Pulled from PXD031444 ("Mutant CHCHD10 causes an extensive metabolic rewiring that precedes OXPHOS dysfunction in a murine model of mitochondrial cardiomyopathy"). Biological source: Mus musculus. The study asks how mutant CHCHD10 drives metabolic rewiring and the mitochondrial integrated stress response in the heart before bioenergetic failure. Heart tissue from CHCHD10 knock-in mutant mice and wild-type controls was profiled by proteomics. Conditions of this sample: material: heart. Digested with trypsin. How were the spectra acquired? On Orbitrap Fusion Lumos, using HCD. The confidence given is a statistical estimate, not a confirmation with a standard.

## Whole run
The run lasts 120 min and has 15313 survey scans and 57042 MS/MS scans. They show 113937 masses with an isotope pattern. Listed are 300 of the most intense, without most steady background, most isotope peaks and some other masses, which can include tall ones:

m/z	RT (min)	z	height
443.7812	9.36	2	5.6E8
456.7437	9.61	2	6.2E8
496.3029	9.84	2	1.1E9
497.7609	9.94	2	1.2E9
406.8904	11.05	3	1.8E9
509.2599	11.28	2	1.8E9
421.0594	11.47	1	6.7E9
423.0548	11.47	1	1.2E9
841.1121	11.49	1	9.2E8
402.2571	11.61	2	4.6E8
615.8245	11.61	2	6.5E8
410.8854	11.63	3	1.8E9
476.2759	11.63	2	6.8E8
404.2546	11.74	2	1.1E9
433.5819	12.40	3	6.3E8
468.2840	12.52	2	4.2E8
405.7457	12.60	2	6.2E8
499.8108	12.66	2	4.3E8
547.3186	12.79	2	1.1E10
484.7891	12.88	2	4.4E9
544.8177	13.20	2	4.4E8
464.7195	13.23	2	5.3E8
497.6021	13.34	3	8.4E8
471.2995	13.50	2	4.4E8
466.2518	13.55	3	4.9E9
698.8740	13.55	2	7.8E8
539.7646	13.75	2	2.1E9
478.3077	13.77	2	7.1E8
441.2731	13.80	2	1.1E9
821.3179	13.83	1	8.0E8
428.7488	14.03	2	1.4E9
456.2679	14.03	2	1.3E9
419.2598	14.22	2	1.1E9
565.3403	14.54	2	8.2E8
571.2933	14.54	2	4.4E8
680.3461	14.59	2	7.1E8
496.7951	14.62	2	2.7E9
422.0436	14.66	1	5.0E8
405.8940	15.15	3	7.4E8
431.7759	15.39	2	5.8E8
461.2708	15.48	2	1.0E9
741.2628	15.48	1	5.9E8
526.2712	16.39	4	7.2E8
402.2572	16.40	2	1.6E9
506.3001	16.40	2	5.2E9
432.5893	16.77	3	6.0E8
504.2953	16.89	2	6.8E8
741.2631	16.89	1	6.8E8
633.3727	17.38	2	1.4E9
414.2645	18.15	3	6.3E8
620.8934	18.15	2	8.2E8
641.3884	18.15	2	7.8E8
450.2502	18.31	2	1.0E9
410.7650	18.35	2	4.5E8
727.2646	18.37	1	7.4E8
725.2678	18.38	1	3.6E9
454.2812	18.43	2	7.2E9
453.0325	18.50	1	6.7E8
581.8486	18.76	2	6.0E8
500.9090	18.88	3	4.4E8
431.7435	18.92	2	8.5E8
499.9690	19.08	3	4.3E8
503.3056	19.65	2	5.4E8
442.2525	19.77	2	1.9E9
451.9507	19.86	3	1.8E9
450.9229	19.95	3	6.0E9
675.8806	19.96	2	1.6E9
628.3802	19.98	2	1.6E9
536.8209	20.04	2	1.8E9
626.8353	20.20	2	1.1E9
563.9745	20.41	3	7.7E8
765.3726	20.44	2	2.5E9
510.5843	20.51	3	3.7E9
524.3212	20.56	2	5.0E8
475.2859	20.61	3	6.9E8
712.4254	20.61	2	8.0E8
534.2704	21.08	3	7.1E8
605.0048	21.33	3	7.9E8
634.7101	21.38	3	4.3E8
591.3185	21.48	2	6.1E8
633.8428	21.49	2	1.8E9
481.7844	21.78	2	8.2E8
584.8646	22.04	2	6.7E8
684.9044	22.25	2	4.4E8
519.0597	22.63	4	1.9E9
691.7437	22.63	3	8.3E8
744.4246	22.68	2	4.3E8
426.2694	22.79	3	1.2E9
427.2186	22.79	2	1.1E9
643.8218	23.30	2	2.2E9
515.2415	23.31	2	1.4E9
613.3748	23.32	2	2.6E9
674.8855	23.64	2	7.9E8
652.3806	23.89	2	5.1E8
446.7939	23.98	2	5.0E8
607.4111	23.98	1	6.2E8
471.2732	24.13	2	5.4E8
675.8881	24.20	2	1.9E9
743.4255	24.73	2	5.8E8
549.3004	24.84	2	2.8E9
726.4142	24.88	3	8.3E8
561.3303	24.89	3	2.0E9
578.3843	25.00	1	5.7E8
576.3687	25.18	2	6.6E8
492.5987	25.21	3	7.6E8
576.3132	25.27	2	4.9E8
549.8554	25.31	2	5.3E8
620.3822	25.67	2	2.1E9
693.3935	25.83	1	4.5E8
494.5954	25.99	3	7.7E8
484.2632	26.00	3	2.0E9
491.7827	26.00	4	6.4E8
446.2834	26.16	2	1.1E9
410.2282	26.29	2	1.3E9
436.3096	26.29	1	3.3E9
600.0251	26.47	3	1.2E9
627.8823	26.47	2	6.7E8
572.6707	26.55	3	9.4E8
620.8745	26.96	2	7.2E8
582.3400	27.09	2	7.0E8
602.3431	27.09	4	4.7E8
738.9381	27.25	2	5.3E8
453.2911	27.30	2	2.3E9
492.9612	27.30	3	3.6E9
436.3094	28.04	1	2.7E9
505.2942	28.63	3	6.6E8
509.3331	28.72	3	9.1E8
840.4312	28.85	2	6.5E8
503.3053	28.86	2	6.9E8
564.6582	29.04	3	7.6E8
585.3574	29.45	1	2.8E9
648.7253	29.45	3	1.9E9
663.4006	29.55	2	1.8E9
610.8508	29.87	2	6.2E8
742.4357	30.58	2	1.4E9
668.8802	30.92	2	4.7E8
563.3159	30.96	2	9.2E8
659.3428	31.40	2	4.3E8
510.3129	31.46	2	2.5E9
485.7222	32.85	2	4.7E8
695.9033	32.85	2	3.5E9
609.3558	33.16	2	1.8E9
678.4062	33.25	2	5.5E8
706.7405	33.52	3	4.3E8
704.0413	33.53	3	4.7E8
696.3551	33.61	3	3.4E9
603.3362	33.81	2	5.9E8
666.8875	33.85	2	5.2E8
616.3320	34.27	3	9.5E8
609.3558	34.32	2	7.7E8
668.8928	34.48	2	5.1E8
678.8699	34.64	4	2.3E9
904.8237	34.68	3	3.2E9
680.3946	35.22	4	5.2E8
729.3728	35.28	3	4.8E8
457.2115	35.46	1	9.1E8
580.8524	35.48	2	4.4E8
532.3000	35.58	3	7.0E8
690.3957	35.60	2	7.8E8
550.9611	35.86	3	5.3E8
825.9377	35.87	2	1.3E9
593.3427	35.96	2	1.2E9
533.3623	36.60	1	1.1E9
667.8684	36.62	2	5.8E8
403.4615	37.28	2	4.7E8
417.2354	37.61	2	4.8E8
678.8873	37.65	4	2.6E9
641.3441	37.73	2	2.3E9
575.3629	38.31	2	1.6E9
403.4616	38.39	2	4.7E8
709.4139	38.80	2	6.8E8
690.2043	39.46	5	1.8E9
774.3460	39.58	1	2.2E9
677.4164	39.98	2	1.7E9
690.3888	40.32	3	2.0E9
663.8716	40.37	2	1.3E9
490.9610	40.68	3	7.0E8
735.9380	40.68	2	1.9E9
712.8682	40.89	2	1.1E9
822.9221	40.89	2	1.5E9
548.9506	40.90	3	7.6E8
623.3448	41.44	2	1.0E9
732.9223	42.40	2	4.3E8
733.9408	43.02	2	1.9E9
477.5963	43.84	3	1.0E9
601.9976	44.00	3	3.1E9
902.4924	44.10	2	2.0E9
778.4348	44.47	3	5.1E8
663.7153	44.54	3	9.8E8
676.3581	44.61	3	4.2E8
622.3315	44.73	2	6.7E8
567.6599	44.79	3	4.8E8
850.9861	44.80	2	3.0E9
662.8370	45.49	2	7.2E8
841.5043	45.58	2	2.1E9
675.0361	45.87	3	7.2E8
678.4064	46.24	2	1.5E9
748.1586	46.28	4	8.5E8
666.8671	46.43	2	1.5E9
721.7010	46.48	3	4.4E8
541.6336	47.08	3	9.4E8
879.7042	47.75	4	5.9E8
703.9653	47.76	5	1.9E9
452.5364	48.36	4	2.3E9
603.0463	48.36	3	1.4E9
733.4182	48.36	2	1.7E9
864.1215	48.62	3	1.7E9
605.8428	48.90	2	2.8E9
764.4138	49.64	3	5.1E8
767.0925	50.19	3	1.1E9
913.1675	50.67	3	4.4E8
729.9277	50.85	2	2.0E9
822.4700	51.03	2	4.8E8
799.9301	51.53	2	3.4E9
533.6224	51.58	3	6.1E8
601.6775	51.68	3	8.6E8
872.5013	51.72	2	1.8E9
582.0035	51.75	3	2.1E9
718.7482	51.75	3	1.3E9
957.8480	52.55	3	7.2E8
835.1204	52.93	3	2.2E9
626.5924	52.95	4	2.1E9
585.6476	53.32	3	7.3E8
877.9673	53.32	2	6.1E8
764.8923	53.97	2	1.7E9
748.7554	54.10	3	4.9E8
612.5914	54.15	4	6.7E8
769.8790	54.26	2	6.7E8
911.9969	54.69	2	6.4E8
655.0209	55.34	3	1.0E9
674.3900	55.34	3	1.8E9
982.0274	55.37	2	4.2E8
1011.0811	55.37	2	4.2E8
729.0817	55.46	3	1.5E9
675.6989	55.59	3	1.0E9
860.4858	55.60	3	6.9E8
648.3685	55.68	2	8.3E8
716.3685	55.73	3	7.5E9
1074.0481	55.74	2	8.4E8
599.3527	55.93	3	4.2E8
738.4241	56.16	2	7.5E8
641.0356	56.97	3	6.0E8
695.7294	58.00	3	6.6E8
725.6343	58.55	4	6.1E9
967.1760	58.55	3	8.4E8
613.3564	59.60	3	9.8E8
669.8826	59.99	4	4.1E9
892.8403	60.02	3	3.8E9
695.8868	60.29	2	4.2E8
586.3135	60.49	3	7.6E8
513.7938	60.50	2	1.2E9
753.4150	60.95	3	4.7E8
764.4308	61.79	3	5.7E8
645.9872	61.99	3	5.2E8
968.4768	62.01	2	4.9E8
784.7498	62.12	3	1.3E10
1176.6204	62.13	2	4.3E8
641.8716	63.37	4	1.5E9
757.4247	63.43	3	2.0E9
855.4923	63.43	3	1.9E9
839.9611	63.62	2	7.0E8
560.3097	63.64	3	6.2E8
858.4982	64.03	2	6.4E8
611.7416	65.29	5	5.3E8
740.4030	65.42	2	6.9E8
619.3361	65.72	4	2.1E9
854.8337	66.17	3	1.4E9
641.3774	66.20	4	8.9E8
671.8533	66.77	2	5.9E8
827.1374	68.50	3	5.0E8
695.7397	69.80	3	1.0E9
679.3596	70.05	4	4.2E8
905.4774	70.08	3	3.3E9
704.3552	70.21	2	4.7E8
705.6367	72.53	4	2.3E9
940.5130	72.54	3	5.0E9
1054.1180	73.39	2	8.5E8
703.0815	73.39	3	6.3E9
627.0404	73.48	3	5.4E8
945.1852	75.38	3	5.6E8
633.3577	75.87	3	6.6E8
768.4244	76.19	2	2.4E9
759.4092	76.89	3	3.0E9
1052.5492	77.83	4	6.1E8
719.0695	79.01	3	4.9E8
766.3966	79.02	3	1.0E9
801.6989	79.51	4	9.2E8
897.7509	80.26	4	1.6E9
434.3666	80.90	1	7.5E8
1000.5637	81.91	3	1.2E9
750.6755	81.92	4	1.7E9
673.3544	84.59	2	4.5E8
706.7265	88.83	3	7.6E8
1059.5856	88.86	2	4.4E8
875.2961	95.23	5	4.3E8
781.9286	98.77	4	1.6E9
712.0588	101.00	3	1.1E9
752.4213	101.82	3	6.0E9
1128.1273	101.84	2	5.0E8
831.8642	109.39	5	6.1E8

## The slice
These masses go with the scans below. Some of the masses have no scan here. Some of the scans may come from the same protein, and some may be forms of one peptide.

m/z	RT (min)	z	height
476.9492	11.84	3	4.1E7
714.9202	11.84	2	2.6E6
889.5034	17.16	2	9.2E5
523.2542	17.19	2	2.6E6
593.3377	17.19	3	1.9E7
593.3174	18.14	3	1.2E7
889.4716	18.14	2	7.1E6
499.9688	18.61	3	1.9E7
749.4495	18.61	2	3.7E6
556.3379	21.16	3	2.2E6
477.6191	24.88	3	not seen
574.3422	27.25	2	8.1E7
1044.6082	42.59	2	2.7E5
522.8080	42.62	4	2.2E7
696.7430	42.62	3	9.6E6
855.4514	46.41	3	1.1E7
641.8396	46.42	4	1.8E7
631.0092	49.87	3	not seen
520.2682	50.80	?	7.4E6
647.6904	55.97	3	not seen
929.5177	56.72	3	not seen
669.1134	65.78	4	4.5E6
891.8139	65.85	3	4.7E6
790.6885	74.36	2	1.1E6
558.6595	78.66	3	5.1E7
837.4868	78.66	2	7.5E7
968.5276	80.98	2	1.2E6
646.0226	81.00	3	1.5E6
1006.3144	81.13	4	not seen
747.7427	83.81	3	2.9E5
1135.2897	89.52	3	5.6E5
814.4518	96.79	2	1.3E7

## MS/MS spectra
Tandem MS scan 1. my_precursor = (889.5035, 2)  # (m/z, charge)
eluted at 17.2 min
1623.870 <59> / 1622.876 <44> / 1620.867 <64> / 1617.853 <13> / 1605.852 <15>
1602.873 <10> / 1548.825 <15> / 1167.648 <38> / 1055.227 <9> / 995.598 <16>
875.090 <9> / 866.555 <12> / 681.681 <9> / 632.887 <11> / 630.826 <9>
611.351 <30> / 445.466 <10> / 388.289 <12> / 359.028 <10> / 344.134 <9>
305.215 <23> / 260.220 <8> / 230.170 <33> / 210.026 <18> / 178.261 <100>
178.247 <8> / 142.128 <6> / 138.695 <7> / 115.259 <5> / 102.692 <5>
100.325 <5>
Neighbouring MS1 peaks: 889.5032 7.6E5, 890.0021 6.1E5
Proposed sequence: [+304.2071]-EK[+304.2071]EGDC[+57.0215]K[+304.2071], fairly confident, 85%
From: Laminin subunit alpha-2 (Lama2, Q60675)
Peak annotations:
305.215: cleaved tag
611.351: y2
866.555: b2
995.598: b3
1167.648: b5

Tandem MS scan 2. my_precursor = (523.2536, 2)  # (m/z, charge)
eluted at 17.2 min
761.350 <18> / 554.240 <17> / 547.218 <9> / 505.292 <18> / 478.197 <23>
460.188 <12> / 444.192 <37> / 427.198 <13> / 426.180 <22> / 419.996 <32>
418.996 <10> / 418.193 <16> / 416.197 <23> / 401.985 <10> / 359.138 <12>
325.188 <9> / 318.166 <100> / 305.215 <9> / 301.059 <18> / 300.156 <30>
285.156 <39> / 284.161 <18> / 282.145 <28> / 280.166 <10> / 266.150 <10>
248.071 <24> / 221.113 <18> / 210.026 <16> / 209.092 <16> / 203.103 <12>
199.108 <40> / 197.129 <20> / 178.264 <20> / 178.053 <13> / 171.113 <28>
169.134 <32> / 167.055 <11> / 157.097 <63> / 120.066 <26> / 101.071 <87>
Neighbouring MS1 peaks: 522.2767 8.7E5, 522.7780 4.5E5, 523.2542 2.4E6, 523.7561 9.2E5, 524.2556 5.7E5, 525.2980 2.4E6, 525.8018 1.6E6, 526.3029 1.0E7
Proposed sequence: GVQPVSC[+57.0215]PTT, confident, 99%
From: Laminin subunit alpha-2 (Lama2, Q60675)
Peak annotations:
101.071: imm. Q
120.066: y1
157.097: b2
203.103: y2-H2O
221.113: y2
266.150: int. PVS-H2O
284.161: int. PVS
285.156: b3
300.156: y3-H2O
318.166: y3
325.188: int. VQP
359.138: int. C[+57.0215]PT
444.192: int. PVSC[+57.0215]
460.188: y4-H2O
478.197: y4
547.218: y5-H2O
761.350: y7

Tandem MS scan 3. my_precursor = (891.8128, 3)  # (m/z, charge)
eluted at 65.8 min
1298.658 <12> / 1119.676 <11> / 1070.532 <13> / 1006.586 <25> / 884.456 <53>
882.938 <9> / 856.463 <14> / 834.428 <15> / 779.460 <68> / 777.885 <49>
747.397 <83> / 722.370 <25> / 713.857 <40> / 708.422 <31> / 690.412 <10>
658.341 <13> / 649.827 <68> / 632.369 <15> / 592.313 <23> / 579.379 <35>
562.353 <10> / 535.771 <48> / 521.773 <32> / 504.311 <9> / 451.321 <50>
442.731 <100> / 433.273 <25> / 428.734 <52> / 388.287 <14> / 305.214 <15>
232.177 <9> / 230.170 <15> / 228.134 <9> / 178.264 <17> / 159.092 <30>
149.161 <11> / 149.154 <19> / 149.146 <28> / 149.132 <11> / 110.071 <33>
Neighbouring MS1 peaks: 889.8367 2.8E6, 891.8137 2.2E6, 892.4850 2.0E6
Proposed sequence: [+304.2071]-QAQDHWLDQQLNIAEQK[+304.2071], confident, 99%
From: Serine/threonine-protein phosphatase CPPED1 (Cpped1, Q8BFS6)
Peak annotations:
110.071: imm. H
159.092: imm. W
228.134: int. LN
305.214: cleaved tag
433.273: b1
442.731: b5^2
451.321: y1
504.311: b2
535.771: b6^2
562.353: y2-NH3
579.379: y2
592.313: b7^2
632.369: b3
649.827: b8^2
690.412: y3-H2O
708.422: y3
713.857: b9^2
747.397: b4
777.885: b10^2
779.460: y4
834.428: b11^2
856.463: a5
882.938: b12-NH3^2
884.456: b5
1006.586: y6
1070.532: b6
1119.676: y7
1298.658: b8

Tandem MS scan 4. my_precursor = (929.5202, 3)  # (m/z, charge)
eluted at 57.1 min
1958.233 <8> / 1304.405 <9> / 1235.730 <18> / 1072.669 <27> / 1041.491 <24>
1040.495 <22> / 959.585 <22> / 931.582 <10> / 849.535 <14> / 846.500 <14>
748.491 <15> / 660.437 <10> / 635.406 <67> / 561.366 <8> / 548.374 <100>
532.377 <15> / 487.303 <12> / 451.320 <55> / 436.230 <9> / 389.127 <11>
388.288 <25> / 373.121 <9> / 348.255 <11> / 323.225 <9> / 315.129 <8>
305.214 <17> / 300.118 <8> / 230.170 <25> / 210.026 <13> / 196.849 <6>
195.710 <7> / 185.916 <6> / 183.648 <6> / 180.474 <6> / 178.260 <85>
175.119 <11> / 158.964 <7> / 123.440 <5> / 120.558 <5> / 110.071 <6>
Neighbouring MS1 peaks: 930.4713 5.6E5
Proposed sequence: VK[+304.2071]QEGILYVDDASSQTISPK[+304.2071], confident, 99%
From: Laminin subunit alpha-2 (Lama2, Q60675)
Peak annotations:
305.214: cleaved tag
315.129: int. QEG
389.127: int. DDAS
451.320: y1
532.377: b2
548.374: y2
561.366: int. K[+304.2071]Q
635.406: y3
660.437: b3
748.491: y4
846.500: b5
849.535: y5
959.585: b6
1072.669: b7
1235.730: b8

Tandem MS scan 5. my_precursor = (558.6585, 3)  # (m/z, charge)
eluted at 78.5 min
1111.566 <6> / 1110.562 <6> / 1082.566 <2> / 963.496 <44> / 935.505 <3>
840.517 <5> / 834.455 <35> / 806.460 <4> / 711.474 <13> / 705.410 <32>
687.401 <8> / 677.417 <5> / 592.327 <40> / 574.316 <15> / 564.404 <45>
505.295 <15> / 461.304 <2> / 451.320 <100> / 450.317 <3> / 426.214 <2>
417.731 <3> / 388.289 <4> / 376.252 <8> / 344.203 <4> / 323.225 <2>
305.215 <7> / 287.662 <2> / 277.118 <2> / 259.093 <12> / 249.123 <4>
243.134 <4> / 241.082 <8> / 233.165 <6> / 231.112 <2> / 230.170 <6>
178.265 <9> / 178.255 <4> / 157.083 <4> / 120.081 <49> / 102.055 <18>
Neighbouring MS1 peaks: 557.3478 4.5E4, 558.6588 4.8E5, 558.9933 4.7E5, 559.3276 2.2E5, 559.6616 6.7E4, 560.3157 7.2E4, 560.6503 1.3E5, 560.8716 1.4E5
Proposed sequence: [+304.2071]-AESLEEFIK[+304.2071], confident, 99%
From: Laminin subunit alpha-2 (Lama2, Q60675)
Peak annotations:
102.055: imm. E
120.081: imm. F
241.082: int. EE-H2O
243.134: int. LE
249.123: int. EF-CO
259.093: int. EE
277.118: int. EF
305.215: cleaved tag
376.252: b1
451.320: y1
505.295: b2
564.404: y2
574.316: b3-H2O
592.327: b3
677.417: a4
687.401: b4-H2O
705.410: b4
711.474: y3
806.460: a5
834.455: b5
840.517: y4
935.505: a6
963.496: b6
1082.566: a7
1110.562: b7
1111.566: b7+i

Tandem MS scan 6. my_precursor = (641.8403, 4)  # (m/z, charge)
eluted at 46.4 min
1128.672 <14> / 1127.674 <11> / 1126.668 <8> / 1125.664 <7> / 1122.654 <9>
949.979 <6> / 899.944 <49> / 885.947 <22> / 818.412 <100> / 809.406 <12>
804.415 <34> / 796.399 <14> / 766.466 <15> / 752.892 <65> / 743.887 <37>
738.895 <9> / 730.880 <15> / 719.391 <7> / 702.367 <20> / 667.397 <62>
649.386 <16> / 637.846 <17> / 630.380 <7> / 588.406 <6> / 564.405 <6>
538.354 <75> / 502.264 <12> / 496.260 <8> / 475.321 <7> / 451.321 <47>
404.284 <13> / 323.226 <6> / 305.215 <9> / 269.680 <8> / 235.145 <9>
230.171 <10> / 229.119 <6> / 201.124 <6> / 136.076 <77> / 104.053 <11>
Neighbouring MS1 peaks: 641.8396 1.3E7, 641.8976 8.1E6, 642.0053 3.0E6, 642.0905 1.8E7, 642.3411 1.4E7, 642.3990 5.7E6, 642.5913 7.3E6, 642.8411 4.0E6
Proposed sequence: [+304.2071]-AVIHYRDDETMYVESK[+304.2071], confident, 98%
From: Actin-related protein 2/3 complex subunit 2 (Arpc2, Q9CVB6)
Peak annotations:
104.053: imm. M
136.076: imm. Y
201.124: int. VE-CO
229.119: int. VE
269.680: y2^2
305.215: cleaved tag
451.321: y1
475.321: b2
502.264: b10^3
538.354: y2
588.406: b3
637.846: b8^2
649.386: y3-H2O
667.397: y3
702.367: b9^2
743.887: b10-H2O^2
752.892: b10^2
766.466: y4
809.406: b11-H2O^2
818.412: b11^2
899.944: b12^2

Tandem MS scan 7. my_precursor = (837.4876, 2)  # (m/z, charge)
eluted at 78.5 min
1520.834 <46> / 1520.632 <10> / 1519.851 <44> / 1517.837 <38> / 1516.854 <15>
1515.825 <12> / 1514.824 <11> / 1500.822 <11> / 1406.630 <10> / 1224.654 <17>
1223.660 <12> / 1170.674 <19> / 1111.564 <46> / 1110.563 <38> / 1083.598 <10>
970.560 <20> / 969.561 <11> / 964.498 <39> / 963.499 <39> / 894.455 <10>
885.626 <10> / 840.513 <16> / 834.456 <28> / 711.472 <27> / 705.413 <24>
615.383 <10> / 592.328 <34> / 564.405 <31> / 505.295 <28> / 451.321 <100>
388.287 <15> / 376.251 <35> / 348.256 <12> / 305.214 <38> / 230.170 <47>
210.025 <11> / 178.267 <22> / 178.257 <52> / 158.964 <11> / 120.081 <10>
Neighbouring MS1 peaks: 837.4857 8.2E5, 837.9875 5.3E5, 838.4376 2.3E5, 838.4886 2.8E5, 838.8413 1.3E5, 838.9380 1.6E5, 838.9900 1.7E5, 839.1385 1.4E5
The same neutral mass as scan 5, at another charge and at about the same time. Recurring here: that scan's b4, b5, b6, b7, y1, y2, y3 and y4.
Proposed sequence: [+304.2071]-AESLEEFIK[+304.2071], confident, 99%
From: Laminin subunit alpha-2 (Lama2, Q60675)
Peak annotations:
120.081: imm. F
305.214: cleaved tag
348.256: a1
376.251: b1
451.321: y1
505.295: b2
564.405: y2
592.328: b3
705.413: b4
711.472: y3
834.456: b5
840.513: y4
963.499: b6
964.498: b6+i
969.561: y5
1110.563: b7
1111.564: b7+i
1223.660: b8
1224.654: b8+i

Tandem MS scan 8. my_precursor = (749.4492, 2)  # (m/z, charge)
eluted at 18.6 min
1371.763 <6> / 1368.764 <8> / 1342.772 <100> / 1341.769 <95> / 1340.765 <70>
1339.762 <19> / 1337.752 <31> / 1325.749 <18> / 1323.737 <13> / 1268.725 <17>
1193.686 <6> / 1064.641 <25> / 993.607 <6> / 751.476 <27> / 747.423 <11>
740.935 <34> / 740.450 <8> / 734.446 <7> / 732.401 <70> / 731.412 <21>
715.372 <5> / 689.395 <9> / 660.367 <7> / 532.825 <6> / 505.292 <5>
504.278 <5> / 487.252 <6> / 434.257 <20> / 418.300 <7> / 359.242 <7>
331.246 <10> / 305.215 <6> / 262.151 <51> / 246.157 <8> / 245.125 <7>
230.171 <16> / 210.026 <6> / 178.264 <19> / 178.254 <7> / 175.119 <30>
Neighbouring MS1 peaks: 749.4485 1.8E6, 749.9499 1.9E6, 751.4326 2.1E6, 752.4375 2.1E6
Proposed sequence: [+304.2071]-EAIEGSK[+304.2071]R, fairly confident, 95%
From: Laminin subunit alpha-2 (Lama2, Q60675)
Peak annotations:
175.119: y1
305.215: cleaved tag
434.257: b1
505.292: b2
532.825: y7^2
734.446: y4-NH3
740.450: prec-H2O^2
740.935: prec-NH3^2
747.423: b4
751.476: y4
993.607: y6
1064.641: y7

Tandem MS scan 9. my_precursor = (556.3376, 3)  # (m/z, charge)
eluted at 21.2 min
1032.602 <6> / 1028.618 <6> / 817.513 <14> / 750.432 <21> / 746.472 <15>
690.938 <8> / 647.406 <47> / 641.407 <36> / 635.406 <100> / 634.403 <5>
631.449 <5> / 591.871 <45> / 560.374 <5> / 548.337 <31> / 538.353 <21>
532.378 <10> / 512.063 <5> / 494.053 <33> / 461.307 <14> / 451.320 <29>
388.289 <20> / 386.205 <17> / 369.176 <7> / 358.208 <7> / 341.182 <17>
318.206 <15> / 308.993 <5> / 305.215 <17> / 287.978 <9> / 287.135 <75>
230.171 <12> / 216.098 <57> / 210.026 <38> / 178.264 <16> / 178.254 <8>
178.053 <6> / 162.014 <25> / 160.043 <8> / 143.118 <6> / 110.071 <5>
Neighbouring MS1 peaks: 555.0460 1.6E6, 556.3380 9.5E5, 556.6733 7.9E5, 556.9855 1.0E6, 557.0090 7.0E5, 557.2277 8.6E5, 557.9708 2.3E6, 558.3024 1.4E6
Proposed sequence: TNAVVK[+304.2071]DPSK[+304.2071], confident, 99%
From: Laminin subunit alpha-2 (Lama2, Q60675)
Peak annotations:
216.098: b2
287.135: b3
305.215: cleaved tag
318.206: y3^2
358.208: a4
369.176: b4-NH3
386.205: b4
451.320: y1
532.378: int. VK[+304.2071]
538.353: y2
548.337: int. K[+304.2071]D
591.871: y5^2
631.449: int. VVK[+304.2071]
635.406: y3
641.407: y6^2
647.406: int. VK[+304.2071]D
690.938: y7^2
746.472: int. VVK[+304.2071]D
750.432: y4
1032.602: b7

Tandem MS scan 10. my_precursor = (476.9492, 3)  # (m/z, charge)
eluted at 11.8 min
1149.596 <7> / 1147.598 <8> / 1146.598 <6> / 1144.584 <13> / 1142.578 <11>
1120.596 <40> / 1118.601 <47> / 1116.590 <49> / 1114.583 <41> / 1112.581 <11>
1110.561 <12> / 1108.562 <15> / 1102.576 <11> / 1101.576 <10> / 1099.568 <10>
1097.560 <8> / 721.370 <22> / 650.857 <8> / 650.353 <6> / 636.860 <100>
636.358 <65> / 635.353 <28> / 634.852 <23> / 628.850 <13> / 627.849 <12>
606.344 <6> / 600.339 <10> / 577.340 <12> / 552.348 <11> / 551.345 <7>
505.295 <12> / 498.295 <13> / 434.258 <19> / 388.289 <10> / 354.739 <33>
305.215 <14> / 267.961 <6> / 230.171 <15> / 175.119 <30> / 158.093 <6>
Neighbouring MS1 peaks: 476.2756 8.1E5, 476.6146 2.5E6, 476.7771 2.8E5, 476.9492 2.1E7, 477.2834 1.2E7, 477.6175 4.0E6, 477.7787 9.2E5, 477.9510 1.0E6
Proposed sequence: [+304.2071]-EATDK[+304.2071]TR, confident, 99%
From: Laminin subunit alpha-2 (Lama2, Q60675)
Peak annotations:
158.093: y1-NH3
175.119: y1
305.215: cleaved tag
354.739: y3^2
434.258: b1
498.295: y6^2
505.295: b2
577.340: b5^2
606.344: b3
721.370: b4

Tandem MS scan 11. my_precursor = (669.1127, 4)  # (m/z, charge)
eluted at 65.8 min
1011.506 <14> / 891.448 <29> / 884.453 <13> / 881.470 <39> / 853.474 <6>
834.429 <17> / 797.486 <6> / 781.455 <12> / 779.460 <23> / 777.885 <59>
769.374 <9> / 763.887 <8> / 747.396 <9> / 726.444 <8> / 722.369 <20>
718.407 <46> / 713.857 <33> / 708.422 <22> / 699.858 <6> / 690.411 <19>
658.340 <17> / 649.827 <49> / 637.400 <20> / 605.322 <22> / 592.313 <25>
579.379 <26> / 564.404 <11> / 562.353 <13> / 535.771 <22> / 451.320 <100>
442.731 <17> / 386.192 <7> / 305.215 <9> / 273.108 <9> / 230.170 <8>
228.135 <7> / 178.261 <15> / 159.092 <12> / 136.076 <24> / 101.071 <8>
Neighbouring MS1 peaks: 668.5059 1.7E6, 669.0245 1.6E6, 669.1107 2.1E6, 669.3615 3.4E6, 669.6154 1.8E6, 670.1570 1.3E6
The same neutral mass as scan 3, in a different charge state and at about the same time. The peaks in common include that scan's b8^2, b9^2, b10^2, b11^2, y1, y2, y3 and y4.
Proposed sequence: [+304.2071]-QAQDHWLDQQLNIAEQK[+304.2071], confident, 99%
From: Serine/threonine-protein phosphatase CPPED1 (Cpped1, Q8BFS6)
Peak annotations:
101.071: imm. Q
159.092: imm. W
228.135: int. LN
305.215: cleaved tag
442.731: b5^2
451.320: y1
535.771: b6^2
562.353: y2-NH3
579.379: y2
592.313: b7^2
649.827: b8^2
690.411: y3-H2O
708.422: y3
713.857: b9^2
747.396: b4
769.374: b10-NH3^2
777.885: b10^2
779.460: y4
834.429: b11^2
884.453: b5
891.448: b12^2

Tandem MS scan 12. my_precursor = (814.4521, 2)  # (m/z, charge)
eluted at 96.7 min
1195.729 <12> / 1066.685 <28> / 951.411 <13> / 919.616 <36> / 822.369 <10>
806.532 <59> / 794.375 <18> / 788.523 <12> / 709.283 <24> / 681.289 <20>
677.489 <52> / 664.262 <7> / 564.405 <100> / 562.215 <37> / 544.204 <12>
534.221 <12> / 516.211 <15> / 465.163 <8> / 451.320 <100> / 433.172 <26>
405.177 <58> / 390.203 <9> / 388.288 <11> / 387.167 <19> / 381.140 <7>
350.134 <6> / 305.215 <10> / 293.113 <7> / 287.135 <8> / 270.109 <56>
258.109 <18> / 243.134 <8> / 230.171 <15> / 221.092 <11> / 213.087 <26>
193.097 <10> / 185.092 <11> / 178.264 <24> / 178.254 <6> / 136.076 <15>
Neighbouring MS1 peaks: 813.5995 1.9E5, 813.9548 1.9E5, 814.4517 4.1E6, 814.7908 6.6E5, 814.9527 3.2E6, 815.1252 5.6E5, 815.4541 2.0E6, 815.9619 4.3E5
Proposed sequence: ELQAHGADELLK[+304.2071], leaning, 70%
From: Actin-related protein 2/3 complex subunit 2 (Arpc2, Q9CVB6), if the peptide is right
Peak annotations:
243.134: b2
305.215: cleaved tag
451.320: y1
564.405: y2
677.489: y3
788.523: y4-H2O
794.375: a8
806.532: y4
822.369: b8
951.411: b9

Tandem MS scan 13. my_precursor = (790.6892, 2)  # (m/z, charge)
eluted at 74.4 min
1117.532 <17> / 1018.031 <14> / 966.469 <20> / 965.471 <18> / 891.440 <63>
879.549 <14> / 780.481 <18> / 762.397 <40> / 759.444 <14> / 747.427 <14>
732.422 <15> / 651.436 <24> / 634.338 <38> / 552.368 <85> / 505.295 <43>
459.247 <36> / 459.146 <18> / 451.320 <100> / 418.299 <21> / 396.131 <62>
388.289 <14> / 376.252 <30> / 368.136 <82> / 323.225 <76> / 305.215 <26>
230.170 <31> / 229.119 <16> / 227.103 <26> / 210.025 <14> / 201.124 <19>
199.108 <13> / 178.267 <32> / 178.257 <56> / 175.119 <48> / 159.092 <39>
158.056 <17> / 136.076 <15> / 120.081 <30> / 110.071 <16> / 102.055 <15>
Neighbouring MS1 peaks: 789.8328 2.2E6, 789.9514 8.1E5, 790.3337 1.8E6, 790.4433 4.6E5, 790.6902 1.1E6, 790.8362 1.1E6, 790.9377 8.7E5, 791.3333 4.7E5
Proposed sequence: no confident match

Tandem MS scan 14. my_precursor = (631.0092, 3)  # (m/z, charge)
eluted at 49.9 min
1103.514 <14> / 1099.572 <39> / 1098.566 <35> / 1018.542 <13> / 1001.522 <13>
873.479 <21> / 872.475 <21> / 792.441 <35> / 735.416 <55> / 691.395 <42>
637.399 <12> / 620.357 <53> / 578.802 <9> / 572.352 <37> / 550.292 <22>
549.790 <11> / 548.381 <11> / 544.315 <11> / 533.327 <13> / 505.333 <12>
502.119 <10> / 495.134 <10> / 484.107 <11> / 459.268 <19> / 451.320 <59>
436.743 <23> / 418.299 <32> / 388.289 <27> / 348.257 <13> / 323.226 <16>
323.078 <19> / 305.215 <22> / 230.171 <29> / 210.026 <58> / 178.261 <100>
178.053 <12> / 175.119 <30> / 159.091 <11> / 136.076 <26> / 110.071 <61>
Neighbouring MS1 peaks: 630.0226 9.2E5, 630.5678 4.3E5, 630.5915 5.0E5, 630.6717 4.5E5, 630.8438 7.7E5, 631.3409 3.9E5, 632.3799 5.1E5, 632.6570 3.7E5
Proposed sequence: unassigned

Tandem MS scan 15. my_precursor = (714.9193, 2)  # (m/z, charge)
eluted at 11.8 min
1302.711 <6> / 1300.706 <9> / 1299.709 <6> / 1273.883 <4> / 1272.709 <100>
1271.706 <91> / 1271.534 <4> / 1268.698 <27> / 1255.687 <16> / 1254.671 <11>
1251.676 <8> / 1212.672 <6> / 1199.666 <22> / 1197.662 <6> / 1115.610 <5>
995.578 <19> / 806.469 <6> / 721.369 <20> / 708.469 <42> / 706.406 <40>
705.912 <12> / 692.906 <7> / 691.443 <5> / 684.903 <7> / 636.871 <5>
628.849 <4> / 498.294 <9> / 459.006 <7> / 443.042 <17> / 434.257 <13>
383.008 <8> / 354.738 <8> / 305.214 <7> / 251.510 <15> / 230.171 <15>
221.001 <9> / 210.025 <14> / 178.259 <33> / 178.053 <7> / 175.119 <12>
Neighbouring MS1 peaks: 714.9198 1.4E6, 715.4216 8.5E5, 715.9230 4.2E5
Same neutral mass as scan 10, at another charge and at about the same time. Recurring here: that scan's b1, b4, y1 and y6^2.
Proposed sequence: [+304.2071]-EATDK[+304.2071]TR, leaning, 70%
From: Laminin subunit alpha-2 (Lama2, Q60675), if the peptide is right
Peak annotations:
175.119: y1
305.214: cleaved tag
434.257: b1
498.294: y6^2
691.443: y3-NH3
705.912: prec-H2O^2
706.406: prec-NH3^2
708.469: y3
721.369: b4
806.469: y4-NH3
995.578: y6

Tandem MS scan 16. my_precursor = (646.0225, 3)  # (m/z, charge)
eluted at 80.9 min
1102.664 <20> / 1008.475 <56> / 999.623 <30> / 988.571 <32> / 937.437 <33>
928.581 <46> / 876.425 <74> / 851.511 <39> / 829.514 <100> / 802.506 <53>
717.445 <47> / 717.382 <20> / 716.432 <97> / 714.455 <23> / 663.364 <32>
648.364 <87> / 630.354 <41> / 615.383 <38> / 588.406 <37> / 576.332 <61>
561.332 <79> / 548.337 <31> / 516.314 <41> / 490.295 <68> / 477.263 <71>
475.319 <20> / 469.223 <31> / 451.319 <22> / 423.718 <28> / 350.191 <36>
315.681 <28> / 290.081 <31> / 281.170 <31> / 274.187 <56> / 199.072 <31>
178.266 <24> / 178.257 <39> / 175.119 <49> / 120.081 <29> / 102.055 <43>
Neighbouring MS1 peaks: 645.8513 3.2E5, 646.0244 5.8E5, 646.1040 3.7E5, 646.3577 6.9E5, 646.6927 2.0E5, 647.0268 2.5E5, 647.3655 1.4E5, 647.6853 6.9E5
Proposed sequence: [+304.2071]-GQASC[+57.0215]EAVLTVLEVR, confident, 99%
From: Striated muscle-specific serine/threonine-protein kinase (Speg, Q62407)
Peak annotations:
102.055: imm. E
175.119: y1
274.187: y2
290.081: int. C[+57.0215]E
490.295: b2
516.314: y4
561.332: b3
615.383: y5
630.354: b4-H2O
648.364: b4
716.432: y6
829.514: y7
928.581: y8
937.437: b6
999.623: y9
1008.475: b7

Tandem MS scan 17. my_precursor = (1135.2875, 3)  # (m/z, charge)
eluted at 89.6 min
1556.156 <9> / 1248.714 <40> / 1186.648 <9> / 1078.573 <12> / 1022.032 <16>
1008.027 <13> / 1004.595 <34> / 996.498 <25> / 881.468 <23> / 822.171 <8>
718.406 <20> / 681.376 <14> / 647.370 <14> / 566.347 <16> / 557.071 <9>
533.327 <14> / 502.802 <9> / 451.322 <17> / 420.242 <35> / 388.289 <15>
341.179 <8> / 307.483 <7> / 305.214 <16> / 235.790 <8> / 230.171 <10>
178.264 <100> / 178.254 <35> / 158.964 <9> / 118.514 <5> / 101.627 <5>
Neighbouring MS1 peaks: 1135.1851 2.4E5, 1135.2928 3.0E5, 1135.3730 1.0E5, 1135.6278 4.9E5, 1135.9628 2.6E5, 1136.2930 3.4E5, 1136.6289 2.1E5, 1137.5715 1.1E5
Proposed sequence: unidentified

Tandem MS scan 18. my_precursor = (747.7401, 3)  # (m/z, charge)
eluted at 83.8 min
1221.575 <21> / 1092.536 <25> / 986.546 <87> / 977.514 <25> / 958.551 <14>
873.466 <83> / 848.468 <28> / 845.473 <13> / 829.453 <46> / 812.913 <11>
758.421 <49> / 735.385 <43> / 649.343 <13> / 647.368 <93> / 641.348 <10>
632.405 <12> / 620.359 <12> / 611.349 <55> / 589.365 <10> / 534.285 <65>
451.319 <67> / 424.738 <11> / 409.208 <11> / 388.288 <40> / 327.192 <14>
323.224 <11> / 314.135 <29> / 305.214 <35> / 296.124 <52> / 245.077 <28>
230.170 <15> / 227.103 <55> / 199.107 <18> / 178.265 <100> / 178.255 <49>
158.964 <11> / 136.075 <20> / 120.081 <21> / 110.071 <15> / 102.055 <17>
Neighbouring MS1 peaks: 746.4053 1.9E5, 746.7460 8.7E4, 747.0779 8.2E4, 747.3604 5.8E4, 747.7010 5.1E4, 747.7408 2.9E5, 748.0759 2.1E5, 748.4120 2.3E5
Proposed sequence: [+304.2071]-NDIPEIPESIAFC[+57.0215]K[+304.2071], confident, 99%
From: Leucine-rich repeat-containing protein 1 (Lrrc1, Q80VQ1)
Peak annotations:
102.055: imm. E
120.081: imm. F
199.107: int. PE-CO
227.103: int. PE
296.124: int. PES-H2O
305.214: cleaved tag
314.135: int. PES
451.319: y1
534.285: b2
611.349: y2
647.368: b3
758.421: y3
829.453: y4
845.473: y12-H2O^2
873.466: b5
958.551: a6
986.546: b6

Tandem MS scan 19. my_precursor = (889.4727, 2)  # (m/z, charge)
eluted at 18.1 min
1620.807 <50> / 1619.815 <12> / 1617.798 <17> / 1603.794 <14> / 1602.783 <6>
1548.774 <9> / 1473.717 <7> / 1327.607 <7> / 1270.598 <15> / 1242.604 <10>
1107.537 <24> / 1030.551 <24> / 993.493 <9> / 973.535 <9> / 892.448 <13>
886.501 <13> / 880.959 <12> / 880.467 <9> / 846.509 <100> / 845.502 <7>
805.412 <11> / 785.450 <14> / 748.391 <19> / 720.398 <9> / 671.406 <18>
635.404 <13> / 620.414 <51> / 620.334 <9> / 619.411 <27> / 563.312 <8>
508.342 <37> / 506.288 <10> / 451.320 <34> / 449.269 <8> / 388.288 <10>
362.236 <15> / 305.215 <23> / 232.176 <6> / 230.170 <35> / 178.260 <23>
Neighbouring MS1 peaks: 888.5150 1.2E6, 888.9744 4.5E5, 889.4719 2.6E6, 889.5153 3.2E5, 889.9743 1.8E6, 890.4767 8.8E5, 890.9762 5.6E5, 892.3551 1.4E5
Proposed sequence: [+304.2071]-GSGGGQGSTNYGK[+304.2071], confident, 99%
From: Heterogeneous nuclear ribonucleoprotein A/B (Hnrnpab, Q99020)
Peak annotations:
305.215: cleaved tag
362.236: b1
449.269: b2
451.320: y1
506.288: b3
508.342: y2
563.312: b4
620.334: b5
671.406: y3
720.398: a6
748.391: b6
785.450: y4
805.412: b7
880.467: prec-H2O^2
880.959: prec-NH3^2
886.501: y5
892.448: b8
973.535: y6
993.493: b9
1030.551: y7
1107.537: b10
1242.604: a11
1270.598: b11

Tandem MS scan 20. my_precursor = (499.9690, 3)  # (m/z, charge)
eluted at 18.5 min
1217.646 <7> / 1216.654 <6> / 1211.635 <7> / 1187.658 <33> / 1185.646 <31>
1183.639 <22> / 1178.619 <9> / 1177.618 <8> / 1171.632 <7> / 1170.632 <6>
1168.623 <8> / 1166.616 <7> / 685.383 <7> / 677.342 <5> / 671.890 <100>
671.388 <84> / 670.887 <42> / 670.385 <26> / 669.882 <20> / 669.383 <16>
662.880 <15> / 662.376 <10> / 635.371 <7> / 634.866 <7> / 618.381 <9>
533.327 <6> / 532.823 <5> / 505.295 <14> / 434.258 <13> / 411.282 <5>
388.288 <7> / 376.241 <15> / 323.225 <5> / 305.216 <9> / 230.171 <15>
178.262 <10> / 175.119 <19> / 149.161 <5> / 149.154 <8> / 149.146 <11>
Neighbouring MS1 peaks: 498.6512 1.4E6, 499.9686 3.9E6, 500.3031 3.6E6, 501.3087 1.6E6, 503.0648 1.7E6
The same neutral mass as scan 8, at another charge and at about the same time. The peaks in common include that scan's b1, b2, y1 and y7^2.
Proposed sequence: [+304.2071]-EAIEGSK[+304.2071]R, fairly confident, 90%
From: Laminin subunit alpha-2 (Lama2, Q60675)
Peak annotations:
175.119: y1
305.216: cleaved tag
376.241: y4^2
434.258: b1
505.295: b2
532.823: y7^2
533.327: y7^2+i
618.381: b3

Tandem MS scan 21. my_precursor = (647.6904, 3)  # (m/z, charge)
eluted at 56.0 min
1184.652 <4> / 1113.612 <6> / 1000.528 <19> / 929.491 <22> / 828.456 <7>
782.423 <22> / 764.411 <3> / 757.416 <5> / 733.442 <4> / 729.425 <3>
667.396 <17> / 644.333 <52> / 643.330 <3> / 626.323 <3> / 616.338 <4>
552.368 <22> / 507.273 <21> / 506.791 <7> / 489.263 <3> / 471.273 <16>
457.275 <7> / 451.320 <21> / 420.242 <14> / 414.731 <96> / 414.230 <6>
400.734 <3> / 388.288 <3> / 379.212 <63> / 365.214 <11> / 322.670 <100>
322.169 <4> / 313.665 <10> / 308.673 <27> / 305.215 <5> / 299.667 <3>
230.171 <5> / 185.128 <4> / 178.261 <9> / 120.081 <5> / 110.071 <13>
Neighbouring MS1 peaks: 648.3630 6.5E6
Proposed sequence: [+304.2071]-N[+0.9840]SHIAIAFDDTK[+304.2071], confident, 99%
From: Laminin subunit alpha-2 (Lama2, Q60675)
Peak annotations:
110.071: imm. H
120.081: imm. F
185.128: int. IA
305.215: cleaved tag
313.665: b3-H2O^2
322.670: b3^2
379.212: b4^2
414.731: b5^2
420.242: b1
451.320: y1
471.273: b6^2
489.263: b2-H2O
506.791: b7^2
507.273: b2
552.368: y2
616.338: a3
626.323: b3-H2O
644.333: b3
667.396: y3
729.425: a4
757.416: b4
764.411: y4-H2O
782.423: y4
828.456: b5
929.491: y5
1000.528: y6
1113.612: y7
1184.652: y8

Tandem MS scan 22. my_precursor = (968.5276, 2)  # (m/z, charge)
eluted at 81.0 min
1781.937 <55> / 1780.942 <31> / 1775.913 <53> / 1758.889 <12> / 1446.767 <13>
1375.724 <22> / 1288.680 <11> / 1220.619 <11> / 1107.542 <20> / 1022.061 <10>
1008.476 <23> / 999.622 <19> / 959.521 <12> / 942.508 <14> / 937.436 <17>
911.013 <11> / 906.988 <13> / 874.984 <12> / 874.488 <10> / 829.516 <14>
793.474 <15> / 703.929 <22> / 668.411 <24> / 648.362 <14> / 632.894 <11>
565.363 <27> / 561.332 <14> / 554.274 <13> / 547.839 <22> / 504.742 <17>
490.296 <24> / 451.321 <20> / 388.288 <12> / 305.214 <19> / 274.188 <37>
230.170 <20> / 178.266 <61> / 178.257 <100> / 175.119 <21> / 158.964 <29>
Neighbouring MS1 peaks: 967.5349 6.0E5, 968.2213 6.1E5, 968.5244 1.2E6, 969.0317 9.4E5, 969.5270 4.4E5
Same neutral mass as scan 16, at another charge and at about the same time. Shared peaks include scan 16's b3, b4, b6, b7, y1, y2, y7 and y9.
Proposed sequence: [+304.2071]-GQASC[+57.0215]EAVLTVLEVR, confident, 99%
From: Striated muscle-specific serine/threonine-protein kinase (Speg, Q62407)
Peak annotations:
175.119: y1
274.188: y2
305.214: cleaved tag
490.296: b2
561.332: b3
648.362: b4
829.516: y7
937.436: b6
959.521: prec-H2O^2
999.622: y9
1008.476: b7
1107.542: b8
1220.619: b9
1375.724: y12
1446.767: y13

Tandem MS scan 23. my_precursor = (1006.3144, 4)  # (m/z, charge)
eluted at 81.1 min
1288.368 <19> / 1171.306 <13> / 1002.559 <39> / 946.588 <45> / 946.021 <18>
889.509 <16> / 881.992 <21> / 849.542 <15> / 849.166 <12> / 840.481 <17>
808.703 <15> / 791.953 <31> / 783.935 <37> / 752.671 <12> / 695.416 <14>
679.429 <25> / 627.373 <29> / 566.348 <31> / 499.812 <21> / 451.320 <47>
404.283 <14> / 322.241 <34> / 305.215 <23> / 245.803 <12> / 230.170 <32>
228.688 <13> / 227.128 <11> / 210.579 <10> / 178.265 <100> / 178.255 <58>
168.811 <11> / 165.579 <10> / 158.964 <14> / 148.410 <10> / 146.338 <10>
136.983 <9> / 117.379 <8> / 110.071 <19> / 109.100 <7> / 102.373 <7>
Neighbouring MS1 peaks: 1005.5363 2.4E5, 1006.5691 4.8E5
Proposed sequence: [+304.2071]-SSSK[+304.2071]PSAPSEPVQLLEHGPPLEEAPAVLDK[+304.2071], fairly confident, 90%
From: Striated muscle-specific serine/threonine-protein kinase (Speg, Q62407)
Peak annotations:
110.071: imm. H
305.215: cleaved tag
451.320: y1
499.812: b4^2
566.348: y2
627.373: b7^2
679.429: y3
783.935: b10^2
791.953: y12^2
849.542: y5
881.992: b12^2
946.021: b13^2
946.588: y6
1002.559: b14^2

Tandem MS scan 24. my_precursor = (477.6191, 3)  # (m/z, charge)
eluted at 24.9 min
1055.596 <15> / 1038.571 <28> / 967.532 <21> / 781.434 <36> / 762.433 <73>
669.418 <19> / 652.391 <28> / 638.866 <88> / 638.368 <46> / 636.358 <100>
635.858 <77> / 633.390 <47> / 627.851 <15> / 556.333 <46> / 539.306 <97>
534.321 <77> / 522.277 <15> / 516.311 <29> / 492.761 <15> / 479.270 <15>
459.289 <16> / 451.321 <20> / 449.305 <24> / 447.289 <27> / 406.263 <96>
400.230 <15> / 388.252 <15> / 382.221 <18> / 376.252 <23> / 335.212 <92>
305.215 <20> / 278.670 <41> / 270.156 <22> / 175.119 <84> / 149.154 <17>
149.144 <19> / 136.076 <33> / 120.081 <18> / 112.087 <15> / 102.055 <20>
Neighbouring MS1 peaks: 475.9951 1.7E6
Proposed sequence: [+304.2071]-AASVELPQRR, confident, 99%
From: Striated muscle-specific serine/threonine-protein kinase (Speg, Q62407)
Peak annotations:
102.055: imm. E
112.087: imm. R-NH3
175.119: y1
270.156: y4-NH3^2
278.670: y4^2
305.215: cleaved tag
335.212: y5^2
376.252: b1
382.221: int. PQR
447.289: b2
516.311: b3-H2O
534.321: b3
539.306: y4-NH3
556.333: y4
633.390: b4
652.391: y5-NH3
669.418: y5
762.433: b5
781.434: y6-NH3
967.532: y8-NH3
1038.571: y9-NH3
1055.596: y9

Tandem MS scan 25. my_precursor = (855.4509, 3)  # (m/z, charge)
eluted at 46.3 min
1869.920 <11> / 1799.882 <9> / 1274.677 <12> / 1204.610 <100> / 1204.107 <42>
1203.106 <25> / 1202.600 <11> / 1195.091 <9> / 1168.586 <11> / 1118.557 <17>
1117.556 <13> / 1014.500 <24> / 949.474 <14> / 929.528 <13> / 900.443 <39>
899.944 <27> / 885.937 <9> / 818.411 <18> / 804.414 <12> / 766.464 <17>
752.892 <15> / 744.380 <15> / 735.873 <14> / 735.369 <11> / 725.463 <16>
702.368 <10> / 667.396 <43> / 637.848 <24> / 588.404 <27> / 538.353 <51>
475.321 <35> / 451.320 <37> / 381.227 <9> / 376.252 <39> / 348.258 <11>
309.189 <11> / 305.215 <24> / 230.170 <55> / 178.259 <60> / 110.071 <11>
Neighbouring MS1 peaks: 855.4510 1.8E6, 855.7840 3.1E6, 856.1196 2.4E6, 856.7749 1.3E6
The same neutral mass as scan 6, in a different charge state and at about the same time. Recurring here: scan 6's b9^2, b10^2, b11^2, b12^2, y1, y2, y3 and y4.
Proposed sequence: [+304.2071]-AVIHYRDDETMYVESK[+304.2071], confident, 99%
From: Actin-related protein 2/3 complex subunit 2 (Arpc2, Q9CVB6)
Peak annotations:
110.071: imm. H
305.215: cleaved tag
348.258: a1
376.252: b1
451.320: y1
475.321: b2
538.353: y2
588.404: b3
637.848: b8^2
667.396: y3
702.368: b9^2
725.463: b4
744.380: b10-NH3^2
752.892: b10^2
766.464: y4
818.411: b11^2
899.944: b12^2
900.443: b12^2+i
929.528: y5
949.474: b13^2
1274.677: b8

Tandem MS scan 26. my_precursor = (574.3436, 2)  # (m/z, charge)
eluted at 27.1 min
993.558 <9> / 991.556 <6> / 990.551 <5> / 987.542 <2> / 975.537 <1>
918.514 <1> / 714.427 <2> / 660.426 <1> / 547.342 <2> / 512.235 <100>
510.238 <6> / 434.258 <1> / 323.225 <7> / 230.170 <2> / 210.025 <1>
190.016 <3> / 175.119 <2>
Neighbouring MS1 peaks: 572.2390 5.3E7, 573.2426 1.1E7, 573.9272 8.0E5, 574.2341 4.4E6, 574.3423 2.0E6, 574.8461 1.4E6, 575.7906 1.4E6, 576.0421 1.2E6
Proposed sequence: [+304.2071]-ELINQAR, fairly confident, 90%
From: Laminin subunit alpha-2 (Lama2, Q60675)
Peak annotations:
175.119: y1
434.258: b1
547.342: b2
660.426: b3
714.427: y6

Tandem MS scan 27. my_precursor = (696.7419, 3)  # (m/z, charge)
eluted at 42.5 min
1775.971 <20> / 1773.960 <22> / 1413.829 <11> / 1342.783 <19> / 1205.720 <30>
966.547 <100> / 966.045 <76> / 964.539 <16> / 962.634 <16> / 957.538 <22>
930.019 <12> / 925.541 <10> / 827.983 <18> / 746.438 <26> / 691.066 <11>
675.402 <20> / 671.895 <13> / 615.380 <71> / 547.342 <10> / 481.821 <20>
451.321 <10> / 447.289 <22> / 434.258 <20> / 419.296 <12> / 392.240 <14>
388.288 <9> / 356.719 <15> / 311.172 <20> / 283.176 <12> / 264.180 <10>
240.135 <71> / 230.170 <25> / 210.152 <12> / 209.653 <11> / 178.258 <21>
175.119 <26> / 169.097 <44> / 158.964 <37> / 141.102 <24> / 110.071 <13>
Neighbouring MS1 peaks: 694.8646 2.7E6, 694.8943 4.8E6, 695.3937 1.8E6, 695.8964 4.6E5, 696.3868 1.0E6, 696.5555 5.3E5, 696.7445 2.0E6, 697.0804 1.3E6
Proposed sequence: [+304.2071]-ELQAHGADELLK[+304.2071]R, confident, 99%
From: Actin-related protein 2/3 complex subunit 2 (Arpc2, Q9CVB6)
Peak annotations:
110.071: imm. H
175.119: y1
434.258: b1
481.821: y5^2
547.342: b2
671.895: y9^2
675.402: b3
691.066: prec-NH3^3
746.438: b4
827.983: y12^2
962.634: y5
1205.720: y8
1342.783: y9
1413.829: y10

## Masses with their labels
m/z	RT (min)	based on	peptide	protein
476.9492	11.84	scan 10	[+304.2071]-EATDK[+304.2071]TR	Lama2
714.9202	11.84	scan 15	[+304.2071]-EATDK[+304.2071]TR (uncertain)	Lama2, if the peptide is right
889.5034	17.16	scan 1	[+304.2071]-EK[+304.2071]EGDC[+57.0215]K[+304.2071]	Lama2
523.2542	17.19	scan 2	GVQPVSC[+57.0215]PTT	Lama2
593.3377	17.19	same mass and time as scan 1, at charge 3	[+304.2071]-EK[+304.2071]EGDC[+57.0215]K[+304.2071]	Lama2
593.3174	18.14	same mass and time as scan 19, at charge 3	[+304.2071]-GSGGGQGSTNYGK[+304.2071]	Hnrnpab
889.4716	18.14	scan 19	[+304.2071]-GSGGGQGSTNYGK[+304.2071]	Hnrnpab
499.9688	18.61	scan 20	[+304.2071]-EAIEGSK[+304.2071]R	Lama2
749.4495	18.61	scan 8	[+304.2071]-EAIEGSK[+304.2071]R	Lama2
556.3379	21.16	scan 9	TNAVVK[+304.2071]DPSK[+304.2071]	Lama2
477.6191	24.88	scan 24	[+304.2071]-AASVELPQRR	Speg
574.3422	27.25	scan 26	[+304.2071]-ELINQAR	Lama2
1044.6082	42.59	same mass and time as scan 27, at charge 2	[+304.2071]-ELQAHGADELLK[+304.2071]R	Arpc2
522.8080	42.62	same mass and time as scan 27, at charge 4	[+304.2071]-ELQAHGADELLK[+304.2071]R	Arpc2
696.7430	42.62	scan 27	[+304.2071]-ELQAHGADELLK[+304.2071]R	Arpc2
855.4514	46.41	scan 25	[+304.2071]-AVIHYRDDETMYVESK[+304.2071]	Arpc2
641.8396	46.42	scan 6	[+304.2071]-AVIHYRDDETMYVESK[+304.2071]	Arpc2
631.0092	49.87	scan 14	not assigned	-
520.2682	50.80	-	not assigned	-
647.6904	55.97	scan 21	[+304.2071]-N[+0.9840]SHIAIAFDDTK[+304.2071]	Lama2
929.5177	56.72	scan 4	VK[+304.2071]QEGILYVDDASSQTISPK[+304.2071]	Lama2
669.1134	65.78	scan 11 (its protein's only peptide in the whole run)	[+304.2071]-QAQDHWLDQQLNIAEQK[+304.2071]	Cpped1 (rests on one peptide)
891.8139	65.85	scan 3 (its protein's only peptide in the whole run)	[+304.2071]-QAQDHWLDQQLNIAEQK[+304.2071]	Cpped1 (rests on one peptide)
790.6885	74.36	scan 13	not assigned	-
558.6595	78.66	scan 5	[+304.2071]-AESLEEFIK[+304.2071]	Lama2
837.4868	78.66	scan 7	[+304.2071]-AESLEEFIK[+304.2071]	Lama2
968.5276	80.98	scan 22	[+304.2071]-GQASC[+57.0215]EAVLTVLEVR	Speg
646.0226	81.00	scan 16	[+304.2071]-GQASC[+57.0215]EAVLTVLEVR	Speg
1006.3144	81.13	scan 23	[+304.2071]-SSSK[+304.2071]PSAPSEPVQLLEHGPPLEEAPAVLDK[+304.2071]	Speg
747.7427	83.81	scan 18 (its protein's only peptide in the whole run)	[+304.2071]-NDIPEIPESIAFC[+57.0215]K[+304.2071]	Lrrc1 (rests on one peptide)
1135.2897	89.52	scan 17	not assigned	-
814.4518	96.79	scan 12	ELQAHGADELLK[+304.2071] (uncertain)	Arpc2, if the peptide is right

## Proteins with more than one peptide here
- Scans 1, 2, 4, 5, 7, 8, 9, 10, 20, 21 and 26: 9 peptides of Laminin subunit alpha-2 (Lama2, Q60675). These scans cover residues 1671-1679, 1788-1794, 1815-1822, 2075-2084, 2128-2134, 2316-2322, 2767-2778, 2851-2870 and 3109-3118 of its 3118 residues. Scan 15 may belong here too.
- Scans 6, 25 and 27: 2 peptides of Actin-related protein 2/3 complex subunit 2 (Arpc2, Q9CVB6). These scans cover residues 66-78 and 142-157 of its 300 residues. Scan 12 may belong here too.
- Scans 16, 22, 23 and 24: 3 peptides of Striated muscle-specific serine/threonine-protein kinase (Speg, Q62407). These scans cover residues 117-131, 1371-1400 and 2040-2049 of its 3262 residues.